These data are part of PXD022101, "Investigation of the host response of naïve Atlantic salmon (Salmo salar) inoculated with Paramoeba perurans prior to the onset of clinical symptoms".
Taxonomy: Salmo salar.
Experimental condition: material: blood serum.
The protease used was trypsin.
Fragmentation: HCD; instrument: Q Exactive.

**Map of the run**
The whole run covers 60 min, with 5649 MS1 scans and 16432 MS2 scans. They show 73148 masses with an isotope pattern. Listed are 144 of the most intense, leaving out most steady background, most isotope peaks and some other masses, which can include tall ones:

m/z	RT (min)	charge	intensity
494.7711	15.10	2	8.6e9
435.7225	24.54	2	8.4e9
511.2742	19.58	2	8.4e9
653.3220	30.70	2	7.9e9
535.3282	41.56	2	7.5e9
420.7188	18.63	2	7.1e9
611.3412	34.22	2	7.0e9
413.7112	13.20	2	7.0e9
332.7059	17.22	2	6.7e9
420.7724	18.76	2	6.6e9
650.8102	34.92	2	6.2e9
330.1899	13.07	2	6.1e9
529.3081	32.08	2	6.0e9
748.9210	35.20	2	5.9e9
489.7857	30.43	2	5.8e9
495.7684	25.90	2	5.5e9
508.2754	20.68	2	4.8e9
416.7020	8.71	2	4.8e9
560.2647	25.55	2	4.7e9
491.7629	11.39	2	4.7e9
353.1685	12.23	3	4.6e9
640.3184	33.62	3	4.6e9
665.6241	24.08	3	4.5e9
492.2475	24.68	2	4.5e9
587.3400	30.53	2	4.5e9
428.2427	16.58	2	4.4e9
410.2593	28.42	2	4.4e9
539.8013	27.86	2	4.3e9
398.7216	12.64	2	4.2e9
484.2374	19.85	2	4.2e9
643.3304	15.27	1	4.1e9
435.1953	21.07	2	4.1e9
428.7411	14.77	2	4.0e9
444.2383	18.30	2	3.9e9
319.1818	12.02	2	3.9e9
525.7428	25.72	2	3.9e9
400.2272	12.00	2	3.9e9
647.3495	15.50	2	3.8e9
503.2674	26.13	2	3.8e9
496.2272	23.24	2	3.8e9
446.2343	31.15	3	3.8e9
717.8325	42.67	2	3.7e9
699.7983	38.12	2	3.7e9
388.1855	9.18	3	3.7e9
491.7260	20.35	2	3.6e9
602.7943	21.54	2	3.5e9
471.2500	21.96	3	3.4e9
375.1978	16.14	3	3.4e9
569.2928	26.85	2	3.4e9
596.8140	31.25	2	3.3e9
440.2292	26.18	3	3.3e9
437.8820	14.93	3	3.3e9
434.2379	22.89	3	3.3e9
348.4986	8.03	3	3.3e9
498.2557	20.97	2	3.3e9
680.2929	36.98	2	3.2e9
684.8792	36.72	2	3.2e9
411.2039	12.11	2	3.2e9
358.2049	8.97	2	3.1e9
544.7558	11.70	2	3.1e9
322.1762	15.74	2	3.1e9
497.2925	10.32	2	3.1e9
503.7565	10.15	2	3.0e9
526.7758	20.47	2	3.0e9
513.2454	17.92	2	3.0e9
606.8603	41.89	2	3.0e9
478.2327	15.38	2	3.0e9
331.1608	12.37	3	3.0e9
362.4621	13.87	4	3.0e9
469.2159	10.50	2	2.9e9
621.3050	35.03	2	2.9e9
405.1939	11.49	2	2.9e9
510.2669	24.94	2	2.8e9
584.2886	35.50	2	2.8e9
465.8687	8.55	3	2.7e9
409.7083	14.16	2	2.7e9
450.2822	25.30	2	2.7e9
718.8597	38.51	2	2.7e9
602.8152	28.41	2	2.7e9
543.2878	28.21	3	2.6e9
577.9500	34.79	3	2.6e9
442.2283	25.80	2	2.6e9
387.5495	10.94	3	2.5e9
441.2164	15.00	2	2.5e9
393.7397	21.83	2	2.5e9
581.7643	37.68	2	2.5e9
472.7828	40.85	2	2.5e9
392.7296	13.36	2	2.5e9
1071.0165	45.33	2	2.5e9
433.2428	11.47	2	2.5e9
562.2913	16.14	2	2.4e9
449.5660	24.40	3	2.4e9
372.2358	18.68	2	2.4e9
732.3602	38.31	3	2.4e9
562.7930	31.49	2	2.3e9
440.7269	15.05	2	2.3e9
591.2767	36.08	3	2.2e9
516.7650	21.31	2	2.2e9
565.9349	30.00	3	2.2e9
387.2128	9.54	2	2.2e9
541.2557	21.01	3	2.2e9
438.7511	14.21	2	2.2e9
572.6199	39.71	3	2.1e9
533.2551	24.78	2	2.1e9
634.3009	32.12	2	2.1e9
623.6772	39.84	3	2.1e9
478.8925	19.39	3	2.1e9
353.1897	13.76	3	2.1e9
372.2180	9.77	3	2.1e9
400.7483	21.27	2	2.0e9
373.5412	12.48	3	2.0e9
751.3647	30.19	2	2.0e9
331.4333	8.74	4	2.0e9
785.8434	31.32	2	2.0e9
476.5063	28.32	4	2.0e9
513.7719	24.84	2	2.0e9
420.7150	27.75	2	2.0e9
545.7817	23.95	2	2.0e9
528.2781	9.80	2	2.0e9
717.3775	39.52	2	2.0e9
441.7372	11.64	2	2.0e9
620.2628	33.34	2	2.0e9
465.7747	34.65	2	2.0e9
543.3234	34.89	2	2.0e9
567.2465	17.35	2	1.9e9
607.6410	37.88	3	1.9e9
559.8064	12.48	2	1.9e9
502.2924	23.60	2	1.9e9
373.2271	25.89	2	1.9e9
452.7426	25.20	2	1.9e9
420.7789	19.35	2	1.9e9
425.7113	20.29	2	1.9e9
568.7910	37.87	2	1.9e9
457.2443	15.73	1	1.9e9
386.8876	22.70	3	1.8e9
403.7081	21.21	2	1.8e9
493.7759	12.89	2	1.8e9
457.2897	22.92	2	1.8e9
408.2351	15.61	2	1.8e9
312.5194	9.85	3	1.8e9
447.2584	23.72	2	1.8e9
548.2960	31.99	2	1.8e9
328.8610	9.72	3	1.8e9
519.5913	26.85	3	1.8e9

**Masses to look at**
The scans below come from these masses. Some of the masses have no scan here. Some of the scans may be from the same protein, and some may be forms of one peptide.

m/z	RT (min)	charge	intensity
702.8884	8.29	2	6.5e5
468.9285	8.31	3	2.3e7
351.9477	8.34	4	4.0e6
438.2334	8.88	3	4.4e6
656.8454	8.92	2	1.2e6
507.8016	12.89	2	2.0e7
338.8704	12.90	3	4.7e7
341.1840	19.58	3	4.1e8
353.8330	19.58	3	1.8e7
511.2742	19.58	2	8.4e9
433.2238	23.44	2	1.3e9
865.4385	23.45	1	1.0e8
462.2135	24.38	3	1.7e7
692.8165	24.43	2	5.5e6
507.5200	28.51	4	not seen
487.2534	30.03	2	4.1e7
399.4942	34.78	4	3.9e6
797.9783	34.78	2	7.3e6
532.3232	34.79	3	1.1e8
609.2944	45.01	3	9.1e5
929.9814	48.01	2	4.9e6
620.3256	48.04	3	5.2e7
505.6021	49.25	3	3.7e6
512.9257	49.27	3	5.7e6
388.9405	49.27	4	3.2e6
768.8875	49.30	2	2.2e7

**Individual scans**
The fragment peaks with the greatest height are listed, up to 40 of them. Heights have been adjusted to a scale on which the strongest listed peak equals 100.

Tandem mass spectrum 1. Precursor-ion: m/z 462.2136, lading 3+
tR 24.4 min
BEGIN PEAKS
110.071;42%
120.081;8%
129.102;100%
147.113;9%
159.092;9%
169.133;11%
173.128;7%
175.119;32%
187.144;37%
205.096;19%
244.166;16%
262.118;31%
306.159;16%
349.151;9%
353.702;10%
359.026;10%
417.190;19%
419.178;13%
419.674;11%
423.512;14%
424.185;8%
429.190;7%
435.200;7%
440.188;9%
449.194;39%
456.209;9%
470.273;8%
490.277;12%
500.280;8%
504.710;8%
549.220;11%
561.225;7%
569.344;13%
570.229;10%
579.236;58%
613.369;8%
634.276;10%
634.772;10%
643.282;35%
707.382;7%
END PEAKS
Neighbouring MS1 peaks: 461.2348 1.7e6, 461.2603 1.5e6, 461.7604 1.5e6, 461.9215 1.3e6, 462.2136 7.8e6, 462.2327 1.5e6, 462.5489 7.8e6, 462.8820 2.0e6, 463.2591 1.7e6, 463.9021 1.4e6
Peak labels: y1 +R 175.119 | y2 +M 306.159 | y3 +E 435.200 | y9^2 579.236 | y10^2 +K 643.282 | y10^3 429.190 | y3-18 417.190 | y8-18^2 504.710 | y9-18^2 570.229 | y10-18^2 634.276 | y10-17^2 634.772 | prec-18^3 456.209
Peptide call: VKMEPVVEEMR with a calcium ion in place of two protons (+37.947 Da) (unlocalised) - 90%
Protein: Apolipoprotein A-I (APOA1, B5XBH3)

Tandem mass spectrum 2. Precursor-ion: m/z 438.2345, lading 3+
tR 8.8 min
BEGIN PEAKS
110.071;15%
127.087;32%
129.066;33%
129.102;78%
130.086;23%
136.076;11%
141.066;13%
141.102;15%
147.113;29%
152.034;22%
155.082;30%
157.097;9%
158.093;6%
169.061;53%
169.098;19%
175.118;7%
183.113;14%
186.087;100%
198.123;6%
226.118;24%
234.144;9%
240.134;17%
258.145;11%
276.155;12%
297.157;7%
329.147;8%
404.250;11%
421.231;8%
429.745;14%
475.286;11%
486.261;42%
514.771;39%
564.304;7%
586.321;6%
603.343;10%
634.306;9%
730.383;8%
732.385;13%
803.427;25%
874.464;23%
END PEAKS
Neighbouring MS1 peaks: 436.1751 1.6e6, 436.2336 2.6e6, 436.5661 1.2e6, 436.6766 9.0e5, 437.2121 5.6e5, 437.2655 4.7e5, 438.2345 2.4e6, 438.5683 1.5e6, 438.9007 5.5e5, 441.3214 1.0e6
Peak labels: y1 +K 147.113 | y2 +E 276.155 | y3 +K 404.250 | y4 +A 475.286 | y5 +Q 603.343 | y6 +E 732.385 | y7 +A 803.427 | y8 +A 874.464 | y9^2 +P 486.261 | y10^2 +G 514.771 | y11^2 +V 564.304 | b2 +GQ 186.087 | y1-18 129.102 | y1-17 130.086 | y2-18 258.145 | y5-17 586.321 | b2-17 169.061 | a2 158.093 | int GP-28 127.087 | int PA-28 141.102 | int GP 155.082 | int VG 157.097 | int PA 169.098 | int GPA 226.118 | int PAA 240.134 | int GPAA 297.157 | int AEQ 329.147
Peptide call: GQVGPAAEQAKEK - 99%
Protein: Apolipoprotein A-I (APOA1, B5XBH3)

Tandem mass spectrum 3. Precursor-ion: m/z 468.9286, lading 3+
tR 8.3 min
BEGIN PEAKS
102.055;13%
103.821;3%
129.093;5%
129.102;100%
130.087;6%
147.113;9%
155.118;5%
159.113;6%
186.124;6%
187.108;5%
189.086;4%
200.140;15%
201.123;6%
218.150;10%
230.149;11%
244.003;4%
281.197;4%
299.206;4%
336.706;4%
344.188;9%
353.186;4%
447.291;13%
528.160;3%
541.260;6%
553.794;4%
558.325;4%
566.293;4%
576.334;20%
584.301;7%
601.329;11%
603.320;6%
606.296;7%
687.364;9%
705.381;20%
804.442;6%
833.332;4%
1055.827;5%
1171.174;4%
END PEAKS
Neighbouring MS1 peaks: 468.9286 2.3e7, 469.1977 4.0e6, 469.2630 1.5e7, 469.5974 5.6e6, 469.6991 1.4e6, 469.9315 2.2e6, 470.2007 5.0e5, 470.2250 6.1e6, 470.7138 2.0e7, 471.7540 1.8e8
Peak labels: y1 +K 147.113 | y2 +A 218.150 | y4 +TK 447.291 | y5 +E 576.334 | y6 +E 705.381 | y6^2 353.186 | y7 +V 804.442 | y10^2 +STN 553.794 | y11^2 +V 603.320 | b2 +AK 200.140 | b3 +V 299.206 | b6 +STN 601.329 | y1-18 129.102 | y1-17 130.087 | y2-17 201.123 | y5-18 558.325 | y6-18 687.364 | y6-18^2 344.188 | b3-18 281.197 | b6-17 584.301 | int VS-28 159.113 | int VS 187.108 | int ST 189.086 | int TK 230.149 | imm E 102.055
Peptide call: AKVSTNVEETKAK - 99%
Protein: Apolipoprotein A-I (APOA1, B5XBH3)

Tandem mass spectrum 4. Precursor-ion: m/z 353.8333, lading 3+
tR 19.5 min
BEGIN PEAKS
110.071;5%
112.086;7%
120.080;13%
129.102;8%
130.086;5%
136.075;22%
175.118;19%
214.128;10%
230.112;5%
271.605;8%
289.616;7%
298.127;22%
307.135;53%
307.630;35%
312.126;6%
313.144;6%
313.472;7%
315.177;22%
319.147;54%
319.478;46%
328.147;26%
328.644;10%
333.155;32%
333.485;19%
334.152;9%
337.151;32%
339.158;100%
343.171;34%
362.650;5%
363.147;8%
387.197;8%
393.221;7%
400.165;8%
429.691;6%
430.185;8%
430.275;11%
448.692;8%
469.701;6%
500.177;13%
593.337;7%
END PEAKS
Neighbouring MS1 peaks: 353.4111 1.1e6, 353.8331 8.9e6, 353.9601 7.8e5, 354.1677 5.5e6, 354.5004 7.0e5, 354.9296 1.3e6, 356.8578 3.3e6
Peak labels: no assignments
Peptide call: unknown

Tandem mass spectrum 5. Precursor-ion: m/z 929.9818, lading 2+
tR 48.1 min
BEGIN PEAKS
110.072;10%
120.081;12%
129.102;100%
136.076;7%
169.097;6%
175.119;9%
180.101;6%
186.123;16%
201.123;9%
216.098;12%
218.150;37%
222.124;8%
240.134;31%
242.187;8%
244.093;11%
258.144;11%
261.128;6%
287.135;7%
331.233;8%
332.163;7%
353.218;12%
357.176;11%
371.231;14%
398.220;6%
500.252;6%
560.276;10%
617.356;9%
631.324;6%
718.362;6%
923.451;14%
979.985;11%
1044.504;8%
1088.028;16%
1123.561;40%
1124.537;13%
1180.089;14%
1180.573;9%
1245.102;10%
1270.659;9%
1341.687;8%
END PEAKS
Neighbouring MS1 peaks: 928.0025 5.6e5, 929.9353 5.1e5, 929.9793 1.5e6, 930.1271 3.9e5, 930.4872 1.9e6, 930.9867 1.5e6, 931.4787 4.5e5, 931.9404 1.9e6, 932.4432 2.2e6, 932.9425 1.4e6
Peak labels: y2 +KA 218.150 | y3 +I 331.233 | y6 +SQA 617.356 | y11 1270.659 | y12 +A 1341.687 | b2 +EK 258.144 | b3 +L 371.231 | y2-17 201.123 | b2-18 240.134 | b3-18 353.218 | b4-18 500.252 | b6-18 718.362 | int SQA 287.135 | int LM[Oxidation]A 332.163 | imm F 120.081 | imm Y 136.076
Peptide call: EKLM[Oxidation]AFYETISQAIKA - 90%
Protein: Apolipoprotein A-I (APOA1, B5XBH3)

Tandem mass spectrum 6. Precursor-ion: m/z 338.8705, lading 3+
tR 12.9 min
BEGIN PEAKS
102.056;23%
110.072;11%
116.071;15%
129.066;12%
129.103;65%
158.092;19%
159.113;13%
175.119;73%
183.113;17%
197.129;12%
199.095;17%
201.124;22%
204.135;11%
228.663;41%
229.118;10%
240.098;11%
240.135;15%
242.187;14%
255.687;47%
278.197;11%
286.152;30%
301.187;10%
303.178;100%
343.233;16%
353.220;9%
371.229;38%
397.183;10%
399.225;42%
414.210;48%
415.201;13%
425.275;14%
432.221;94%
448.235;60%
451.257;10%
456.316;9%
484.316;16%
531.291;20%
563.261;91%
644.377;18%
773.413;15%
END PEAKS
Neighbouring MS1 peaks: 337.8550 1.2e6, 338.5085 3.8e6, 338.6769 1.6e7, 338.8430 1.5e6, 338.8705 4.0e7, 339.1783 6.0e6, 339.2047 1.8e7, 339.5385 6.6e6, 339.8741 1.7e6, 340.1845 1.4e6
Peak labels: y1 +R 175.119 | y2 +Q 303.178 | y3 +E 432.221 | y4 +V 531.291 | y5 +I 644.377 | y6 +E 773.413 | y7^2 +K 451.257 | b2 +IK 242.187 | b3 +E 371.229 | b4 +I 484.316 | y1-17 158.092 | y2-17 286.152 | y3-18 414.210 | b3-18 353.220 | a3 343.233 | a4 456.316 | int VE-28 201.124 | int VE 229.118 | imm E 102.056
Peptide call: IKEIVEQR - 99%
Protein: Apolipoprotein A-I (APOA1, B5XBH3)

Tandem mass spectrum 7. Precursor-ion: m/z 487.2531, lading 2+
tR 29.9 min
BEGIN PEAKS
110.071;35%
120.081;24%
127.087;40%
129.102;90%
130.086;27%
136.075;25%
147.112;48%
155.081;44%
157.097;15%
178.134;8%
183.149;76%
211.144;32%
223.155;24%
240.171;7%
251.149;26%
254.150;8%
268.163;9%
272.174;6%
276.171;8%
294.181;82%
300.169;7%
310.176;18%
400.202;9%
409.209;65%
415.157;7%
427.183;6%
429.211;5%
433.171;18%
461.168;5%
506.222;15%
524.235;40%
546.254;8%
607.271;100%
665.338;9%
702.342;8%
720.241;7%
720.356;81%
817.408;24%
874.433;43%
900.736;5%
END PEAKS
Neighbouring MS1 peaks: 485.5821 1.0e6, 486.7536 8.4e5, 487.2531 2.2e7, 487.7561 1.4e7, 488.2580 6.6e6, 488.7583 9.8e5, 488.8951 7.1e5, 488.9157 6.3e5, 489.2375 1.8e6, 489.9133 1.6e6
Peak labels: y1 +K 147.112 | y2 +F 294.181 | y3 +D 409.209 | y4 +N[Ammonia-loss] 506.222 | y5 +T 607.271 | y6 +L 720.356 | y7 +P 817.408 | y8 +G 874.433 | b2 +VG 157.097 | b3 +P 254.150 | y1-17 130.086 | y2-18 276.171 | y6-18 702.342 | y7-18^2 400.202 | a2 129.102 | int GP-28 127.087 | int GP 155.081 | int PL-28 183.149 | int PL 211.144 | int GPL 268.163 | int LTN[Ammonia-loss]D 427.183 | int TN[Ammonia-loss]DF 461.168 | int PLTN[Ammonia-loss]D 524.235 | imm F 120.081
Peptide call: VGPLTN[Ammonia-loss]DFK - 65%
Protein: Apolipoprotein A-I (APOA1, B5XBH3), if the peptide is right

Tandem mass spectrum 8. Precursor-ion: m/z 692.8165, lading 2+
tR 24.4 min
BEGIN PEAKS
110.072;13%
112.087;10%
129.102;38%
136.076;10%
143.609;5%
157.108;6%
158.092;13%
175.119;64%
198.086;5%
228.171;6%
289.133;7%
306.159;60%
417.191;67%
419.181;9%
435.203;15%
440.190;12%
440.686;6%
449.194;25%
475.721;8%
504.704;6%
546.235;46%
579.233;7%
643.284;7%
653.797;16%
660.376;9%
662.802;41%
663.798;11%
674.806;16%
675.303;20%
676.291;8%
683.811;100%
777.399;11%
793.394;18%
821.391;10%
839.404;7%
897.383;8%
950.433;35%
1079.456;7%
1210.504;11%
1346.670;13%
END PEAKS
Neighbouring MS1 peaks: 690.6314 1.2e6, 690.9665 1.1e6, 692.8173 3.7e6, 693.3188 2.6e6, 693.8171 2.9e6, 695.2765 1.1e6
Same neutral mass as scan 1, at another charge and at about the same time. A modification may sit on another residue here, which would move the fragments between the two sites. Recurring here: scan 1's y1, y2, y3, y9^2 and y10^2.
Peak labels: y1 +R 175.119 | y2 +M 306.159 | y3 +E 435.203 | y7 897.383 | y7^2 449.194 | y9^2 +ME 579.233 | y10^2 +K 643.284 | b2 +VK 228.171 | b8 950.433 | b8^2 475.721 | y1-18 157.108 | y1-17 158.092 | y2-17 289.133 | y3-18 417.191 | y7-18^2 440.190 | y7-17^2 440.686 | prec-18^2 683.811 | imm R-17 112.087
Peptide call: VKMEPVVEEMR and a calcium ion in place of two protons (+37.947 Da), position not fixed by the fragments - 90%
Protein: Apolipoprotein A-I (APOA1, B5XBH3)

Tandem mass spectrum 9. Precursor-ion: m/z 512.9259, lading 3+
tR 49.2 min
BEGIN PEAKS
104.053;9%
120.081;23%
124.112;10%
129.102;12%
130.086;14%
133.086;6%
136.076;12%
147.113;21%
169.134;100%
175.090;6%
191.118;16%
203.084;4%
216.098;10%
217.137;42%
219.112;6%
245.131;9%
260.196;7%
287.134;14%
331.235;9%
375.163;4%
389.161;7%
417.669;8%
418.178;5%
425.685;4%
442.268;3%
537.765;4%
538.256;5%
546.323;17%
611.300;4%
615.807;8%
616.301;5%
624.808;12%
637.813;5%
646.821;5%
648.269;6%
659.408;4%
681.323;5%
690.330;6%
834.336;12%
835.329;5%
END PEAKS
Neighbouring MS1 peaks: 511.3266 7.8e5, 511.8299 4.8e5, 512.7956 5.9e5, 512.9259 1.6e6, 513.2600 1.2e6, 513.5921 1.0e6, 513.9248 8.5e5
Peak labels: y1 +K 147.113 | y2 +I 260.196 | y3 +A 331.235 | y5 +SQ 546.323 | y6 +I 659.408 | y11^2 646.821 | b2 +LM 245.131 | y1-18 129.102 | y1-17 130.086 | y4-17 442.268 | a2 217.137 | int SQA 287.134 | imm M 104.053 | imm F 120.081 | imm Y 136.076
Peptide call: LMAFYETISQAIK + a sodium ion in place of a proton (+21.982 Da) (site open) - 90%
Protein: Apolipoprotein A-I (APOA1, B5XBH3)

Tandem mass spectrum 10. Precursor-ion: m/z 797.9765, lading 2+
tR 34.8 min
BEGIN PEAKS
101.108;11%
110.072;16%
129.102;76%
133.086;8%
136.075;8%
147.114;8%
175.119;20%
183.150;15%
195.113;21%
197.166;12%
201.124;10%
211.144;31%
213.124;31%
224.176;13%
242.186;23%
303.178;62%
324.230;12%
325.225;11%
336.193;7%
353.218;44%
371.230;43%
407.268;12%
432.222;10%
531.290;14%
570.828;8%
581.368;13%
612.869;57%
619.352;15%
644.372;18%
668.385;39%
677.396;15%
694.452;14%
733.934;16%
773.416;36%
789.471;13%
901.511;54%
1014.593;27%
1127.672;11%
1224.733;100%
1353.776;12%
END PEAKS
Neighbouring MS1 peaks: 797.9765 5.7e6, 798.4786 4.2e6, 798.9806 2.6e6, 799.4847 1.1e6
Compared with scan 6, this peptide measures about 580.35 Da heavier. Recurring here: that scan's y1, y2, y3, y4, y5 and y6.
Peak labels: y1 +R 175.119 | y2 +Q 303.178 | y3 +E 432.222 | y4 +V 531.290 | y5 +I 644.372 | y6 +E 773.416 | y7 +K 901.511 | y8 +I 1014.593 | y9 +L 1127.672 | y10 +P 1224.733 | y10^2 612.869 | y11 +E 1353.776 | y11^2 677.396 | y12^2 +L 733.934 | b2 +KL 242.186 | b3 +E 371.230 | b5 +PL 581.368 | b6 +I 694.452 | y11-18^2 668.385 | b2-18 224.176 | b3-18 353.218 | a1 101.108 | prec-17^2 789.471 | int PL-28 183.150 | int PL 211.144 | int PLI 324.230
Peptide call: KLEPLIKEIVEQR - 99%
Protein: Apolipoprotein A-I (APOA1, B5XBH3)

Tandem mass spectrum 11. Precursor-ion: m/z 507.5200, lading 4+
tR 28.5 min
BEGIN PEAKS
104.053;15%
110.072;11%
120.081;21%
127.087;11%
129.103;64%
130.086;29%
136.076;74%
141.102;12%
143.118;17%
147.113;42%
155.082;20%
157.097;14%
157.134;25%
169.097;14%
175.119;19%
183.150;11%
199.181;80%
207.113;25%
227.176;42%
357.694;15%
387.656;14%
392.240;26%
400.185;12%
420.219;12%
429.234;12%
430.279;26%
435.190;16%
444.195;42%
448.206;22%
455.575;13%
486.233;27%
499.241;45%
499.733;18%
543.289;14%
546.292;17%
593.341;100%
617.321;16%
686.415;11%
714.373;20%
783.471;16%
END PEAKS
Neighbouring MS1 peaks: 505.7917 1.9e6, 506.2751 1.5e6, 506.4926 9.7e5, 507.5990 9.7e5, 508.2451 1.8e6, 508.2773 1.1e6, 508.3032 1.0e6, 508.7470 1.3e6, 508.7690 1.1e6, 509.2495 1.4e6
Peak labels: y1 +K 147.113 | y5 546.292 | y6 +A 617.321 | y7 +P 714.373 | y7^2 357.694 | b2 +VG 157.097 | y1-17 130.086 | a2 129.103 | int AAEQ 400.185 | imm F 120.081
Peptide call: VGPLTNDFKGQVGPAAEQAK - 90%
Protein: Apolipoprotein A-I (APOA1, B5XBH3)

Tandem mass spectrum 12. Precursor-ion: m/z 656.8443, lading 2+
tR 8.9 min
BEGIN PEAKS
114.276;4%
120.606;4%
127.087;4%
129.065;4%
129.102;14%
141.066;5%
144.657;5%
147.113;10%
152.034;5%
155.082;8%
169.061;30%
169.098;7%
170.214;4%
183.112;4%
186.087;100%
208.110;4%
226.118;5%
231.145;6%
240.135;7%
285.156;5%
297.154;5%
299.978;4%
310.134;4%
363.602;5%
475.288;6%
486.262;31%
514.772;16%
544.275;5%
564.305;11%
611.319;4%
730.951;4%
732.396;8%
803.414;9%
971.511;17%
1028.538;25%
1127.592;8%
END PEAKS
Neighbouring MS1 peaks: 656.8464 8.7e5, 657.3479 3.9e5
The same neutral mass as scan 2, in a different charge state and at about the same time. Shared peaks include scan 2's b2, y1, y4, y6, y9^2, y10^2 and y11^2.
Peak labels: y1 +K 147.113 | y4 +AKE 475.288 | y6 +EQ 732.396 | y9 +PAA 971.511 | y9^2 486.262 | y10 +G 1028.538 | y10^2 514.772 | y11^2 +V 564.305 | b2 +GQ 186.087 | b3 +V 285.156 | y1-18 129.102 | b2-17 169.061 | int GP-28 127.087 | int GP 155.082 | int PA 169.098 | int GPA 226.118 | int PAA 240.135 | int GPAA 297.154
Peptide call: GQVGPAAEQAKEK - 99%
Protein: Apolipoprotein A-I (APOA1, B5XBH3)

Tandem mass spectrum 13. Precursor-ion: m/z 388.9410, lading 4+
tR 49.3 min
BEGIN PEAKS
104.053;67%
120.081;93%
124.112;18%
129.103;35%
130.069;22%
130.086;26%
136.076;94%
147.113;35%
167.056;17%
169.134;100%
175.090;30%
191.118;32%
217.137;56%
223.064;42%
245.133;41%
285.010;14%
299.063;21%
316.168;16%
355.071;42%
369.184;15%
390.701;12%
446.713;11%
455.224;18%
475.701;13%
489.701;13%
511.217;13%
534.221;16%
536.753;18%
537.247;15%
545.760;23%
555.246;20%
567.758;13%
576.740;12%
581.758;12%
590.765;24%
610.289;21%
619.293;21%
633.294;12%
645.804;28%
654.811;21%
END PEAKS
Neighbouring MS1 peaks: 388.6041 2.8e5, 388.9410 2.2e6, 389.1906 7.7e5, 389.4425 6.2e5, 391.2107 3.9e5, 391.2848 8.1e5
Peak labels: y1 +K 147.113 | y9^2 545.760 | y10^2 +F 619.293 | y11^2 +A 654.811 | b2 +LM 245.133 | b3 +A 316.168 | y1-18 129.103 | y1-17 130.086 | y8-18^2 455.224 | y9-18^2 536.753 | y9-17^2 537.247 | y10-18^2 610.289 | y11-18^2 645.804 | a2 217.137 | imm M 104.053 | imm F 120.081 | imm Y 136.076
Peptide call: LMAFYETISQAIK + a calcium ion in place of two protons (+37.947 Da) (site open) - 40%
Protein: Apolipoprotein A-I (APOA1, B5XBH3), if the peptide is right

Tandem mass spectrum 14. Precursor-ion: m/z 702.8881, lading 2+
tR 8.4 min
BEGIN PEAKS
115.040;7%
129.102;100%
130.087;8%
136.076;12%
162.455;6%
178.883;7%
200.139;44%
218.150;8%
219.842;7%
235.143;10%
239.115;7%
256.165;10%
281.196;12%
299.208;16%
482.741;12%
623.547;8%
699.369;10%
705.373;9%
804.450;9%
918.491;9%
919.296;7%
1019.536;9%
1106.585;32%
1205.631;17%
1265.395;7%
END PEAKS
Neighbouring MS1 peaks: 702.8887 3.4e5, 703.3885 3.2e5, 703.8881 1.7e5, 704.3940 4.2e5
Same neutral mass as scan 3, in a different charge state and at about the same time. Shared peaks include that scan's b2, b3, y2, y6 and y7.
Peak labels: y2 +AK 218.150 | y6 705.373 | y7 +V 804.450 | y8 +N 918.491 | y9 +T 1019.536 | y11 +VS 1205.631 | b2 +AK 200.139 | b3 +V 299.208 | y1-18 129.102 | y1-17 130.087 | b3-18 281.196
Peptide call: AKVSTNVEETKAK - 99%
Protein: Apolipoprotein A-I (APOA1, B5XBH3)

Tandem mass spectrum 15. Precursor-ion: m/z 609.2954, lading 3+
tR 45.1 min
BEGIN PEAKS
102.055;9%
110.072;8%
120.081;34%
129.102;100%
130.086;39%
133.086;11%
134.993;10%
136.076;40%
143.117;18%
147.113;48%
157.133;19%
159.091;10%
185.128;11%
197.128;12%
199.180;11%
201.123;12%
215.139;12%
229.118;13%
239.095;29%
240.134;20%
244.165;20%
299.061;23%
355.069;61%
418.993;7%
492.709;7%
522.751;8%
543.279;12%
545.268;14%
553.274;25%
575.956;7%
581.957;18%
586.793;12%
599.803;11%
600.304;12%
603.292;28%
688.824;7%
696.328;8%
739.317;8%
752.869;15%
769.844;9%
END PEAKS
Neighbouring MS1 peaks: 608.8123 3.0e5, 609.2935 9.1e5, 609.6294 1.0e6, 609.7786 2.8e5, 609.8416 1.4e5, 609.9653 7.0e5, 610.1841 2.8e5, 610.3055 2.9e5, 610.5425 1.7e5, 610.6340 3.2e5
Peak labels: y1 +K 147.113 | y1-18 129.102 | y1-17 130.086 | b2-18 240.134 | b12-18^2 739.317 | a1 102.055 | prec-18^3 603.292 | imm F 120.081 | imm Y 136.076
Peptide call: EKLM[Oxidation]AFYETISQAIK + a calcium ion in place of two protons (+37.947 Da) (site open) - 35%
Protein: Apolipoprotein A-I (APOA1, B5XBH3), if the peptide is right

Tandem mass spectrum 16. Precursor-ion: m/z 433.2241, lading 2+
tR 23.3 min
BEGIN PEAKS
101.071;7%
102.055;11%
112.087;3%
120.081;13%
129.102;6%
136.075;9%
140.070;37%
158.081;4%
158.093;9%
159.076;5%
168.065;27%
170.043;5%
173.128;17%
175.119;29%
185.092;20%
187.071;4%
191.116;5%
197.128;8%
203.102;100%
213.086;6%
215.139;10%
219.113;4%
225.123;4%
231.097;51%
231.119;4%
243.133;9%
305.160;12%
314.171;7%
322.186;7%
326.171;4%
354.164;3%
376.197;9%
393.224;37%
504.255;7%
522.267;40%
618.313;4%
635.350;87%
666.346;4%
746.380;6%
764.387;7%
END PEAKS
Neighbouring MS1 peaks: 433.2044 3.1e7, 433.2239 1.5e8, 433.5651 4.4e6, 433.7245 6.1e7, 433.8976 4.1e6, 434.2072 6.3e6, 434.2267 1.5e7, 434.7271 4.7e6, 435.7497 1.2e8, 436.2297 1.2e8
Peak labels: y1 +R 175.119 | y2 +F 322.186 | y3 +A 393.224 | y4 +E 522.267 | y5 +L 635.350 | y6 +E 764.387 | b2 +TE 231.097 | y1-17 158.093 | y2-17 305.160 | y3-17 376.197 | y4-18 504.255 | y6-18 746.380 | b2-18 213.086 | b3-18 326.171 | a2 203.102 | int AF-28 191.116 | int EL-28 215.139 | int AF 219.113 | int EL-18 225.123 | int EL 243.133 | int LEA 314.171 | imm E 102.055 | imm R-17 112.087 | imm F 120.081
Peptide call: TELEAFR - 99%
Protein: Apolipoprotein A-I (APOA1, B5XBH3)

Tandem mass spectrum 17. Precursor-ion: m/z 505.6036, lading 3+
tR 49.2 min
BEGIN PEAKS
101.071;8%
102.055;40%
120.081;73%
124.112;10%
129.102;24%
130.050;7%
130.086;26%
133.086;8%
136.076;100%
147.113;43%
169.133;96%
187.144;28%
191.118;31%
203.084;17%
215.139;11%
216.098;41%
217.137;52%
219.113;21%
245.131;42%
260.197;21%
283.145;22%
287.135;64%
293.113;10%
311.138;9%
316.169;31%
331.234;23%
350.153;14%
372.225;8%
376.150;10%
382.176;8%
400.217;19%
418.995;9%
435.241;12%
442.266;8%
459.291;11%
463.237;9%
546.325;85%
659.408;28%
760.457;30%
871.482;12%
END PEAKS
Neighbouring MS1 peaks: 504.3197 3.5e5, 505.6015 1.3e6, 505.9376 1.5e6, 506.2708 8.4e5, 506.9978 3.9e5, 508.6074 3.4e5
Relative to scan 9, this peptide measures about 21.97 Da lighter. Recurring here: that scan's b2, y1, y2, y3, y5 and y6.
Peak labels: y1 +K 147.113 | y2 +I 260.197 | y3 +A 331.234 | y4 +Q 459.291 | y5 +S 546.325 | y6 +I 659.408 | y7 +T 760.457 | b2 +LM 245.131 | b3 +A 316.169 | b4 +F 463.237 | y1-18 129.102 | y1-17 130.086 | y4-17 442.266 | y8-18 871.482 | a2 217.137 | a4 435.241 | int TI-28 187.144 | int AF-28 191.118 | int MA 203.084 | int TI 215.139 | int SQ 216.098 | int AF 219.113 | int FY-28 283.145 | int SQA 287.135 | int YE 293.113 | int FY 311.138 | int MAF 350.153 | int AFY 382.176 | int ISQA 400.217 | imm Q 101.071 | imm E 102.055 | imm F 120.081 | imm Y 136.076
Peptide call: LMAFYETISQAIK - 99%
Protein: Apolipoprotein A-I (APOA1, B5XBH3)

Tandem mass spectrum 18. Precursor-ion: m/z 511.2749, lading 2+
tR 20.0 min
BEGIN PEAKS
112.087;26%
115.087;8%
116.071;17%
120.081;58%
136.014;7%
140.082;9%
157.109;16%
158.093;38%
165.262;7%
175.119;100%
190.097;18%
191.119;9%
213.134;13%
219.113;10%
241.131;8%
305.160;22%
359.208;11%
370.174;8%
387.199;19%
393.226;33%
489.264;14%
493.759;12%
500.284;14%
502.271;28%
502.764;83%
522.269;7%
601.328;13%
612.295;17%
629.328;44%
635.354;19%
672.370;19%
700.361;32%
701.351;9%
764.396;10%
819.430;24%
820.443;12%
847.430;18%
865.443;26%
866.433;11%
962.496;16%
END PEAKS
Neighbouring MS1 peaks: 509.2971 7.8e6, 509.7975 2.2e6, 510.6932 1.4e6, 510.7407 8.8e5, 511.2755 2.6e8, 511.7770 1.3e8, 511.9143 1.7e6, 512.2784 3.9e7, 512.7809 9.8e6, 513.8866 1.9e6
Compared with scan 16, this peptide measures about 156.10 Da heavier. The peaks in common include scan 16's y1, y3, y4, y5 and y6. Moved by the same mass: scan 16's b2 to 387.199 (b3 here).
Peak labels: y1 +R 175.119 | y3 +AF 393.226 | y4 +E 522.269 | y5 +L 635.354 | y6 +E 764.396 | y7 +T 865.443 | b3 +RTE 387.199 | b4 +L 500.284 | b5 +E 629.328 | b6 +A 700.361 | b7 +F 847.430 | y1-18 157.109 | y1-17 158.093 | y2-17 305.160 | b2-17 241.131 | b3-17 370.174 | b5-17 612.295 | a3 359.208 | a5 601.328 | a6 672.370 | prec-18^2 502.271 | prec-17^2 502.764 | int AF-28 191.119 | int AF 219.113 | imm R-17 112.087 | imm F 120.081
Peptide call: RTELEAFR - 99%
Protein: Apolipoprotein A-I (APOA1, B5XBH3)

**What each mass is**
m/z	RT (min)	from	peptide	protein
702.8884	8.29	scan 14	AKVSTNVEETKAK	APOA1
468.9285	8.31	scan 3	AKVSTNVEETKAK	APOA1
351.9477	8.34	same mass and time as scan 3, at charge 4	AKVSTNVEETKAK	APOA1
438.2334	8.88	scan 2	GQVGPAAEQAKEK	APOA1
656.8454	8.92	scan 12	GQVGPAAEQAKEK	APOA1
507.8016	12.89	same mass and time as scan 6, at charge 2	IKEIVEQR	APOA1
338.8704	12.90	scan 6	IKEIVEQR	APOA1
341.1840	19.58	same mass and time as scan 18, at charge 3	RTELEAFR	APOA1
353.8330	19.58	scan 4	unknown	-
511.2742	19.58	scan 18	RTELEAFR	APOA1
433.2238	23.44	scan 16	TELEAFR	APOA1
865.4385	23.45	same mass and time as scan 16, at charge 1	TELEAFR	APOA1
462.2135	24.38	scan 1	VKMEPVVEEMR with a calcium ion in place of two protons (+37.947 Da) (unlocalised)	APOA1
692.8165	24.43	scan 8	VKMEPVVEEMR plus a calcium ion in place of two protons (+37.947 Da), site not determined	APOA1
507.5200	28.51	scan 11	VGPLTNDFKGQVGPAAEQAK	APOA1
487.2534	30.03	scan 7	VGPLTN[Ammonia-loss]DFK (uncertain)	APOA1, if the peptide is right
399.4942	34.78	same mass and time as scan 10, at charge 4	KLEPLIKEIVEQR	APOA1
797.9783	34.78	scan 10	KLEPLIKEIVEQR	APOA1
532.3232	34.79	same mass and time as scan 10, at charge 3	KLEPLIKEIVEQR	APOA1
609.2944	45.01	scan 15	EKLM[Oxidation]AFYETISQAIK with a calcium ion in place of two protons (+37.947 Da) (unlocalised) (only a guess)	APOA1, if the peptide is right
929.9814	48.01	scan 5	EKLM[Oxidation]AFYETISQAIKA	APOA1
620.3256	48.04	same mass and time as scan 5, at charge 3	EKLM[Oxidation]AFYETISQAIKA	APOA1
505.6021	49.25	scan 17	LMAFYETISQAIK	APOA1
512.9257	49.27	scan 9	LMAFYETISQAIK, carrying a sodium ion in place of a proton (+21.982 Da) at an undetermined site	APOA1
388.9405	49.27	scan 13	LMAFYETISQAIK plus a calcium ion in place of two protons (+37.947 Da), site not determined (only a guess)	APOA1, if the peptide is right
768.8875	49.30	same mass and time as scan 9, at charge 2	LMAFYETISQAIK plus a sodium ion in place of a proton (+21.982 Da), site not determined	APOA1

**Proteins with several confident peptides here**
- Scans 1, 2, 3, 5, 6, 8, 9, 10, 11, 12, 14, 16, 17 and 18: 10 peptides of Apolipoprotein A-I (APOA1, B5XBH3). These scans cover residues 138-182 and 227-262 of its 262 residues. Scans 7, 13 and 15 may belong here too.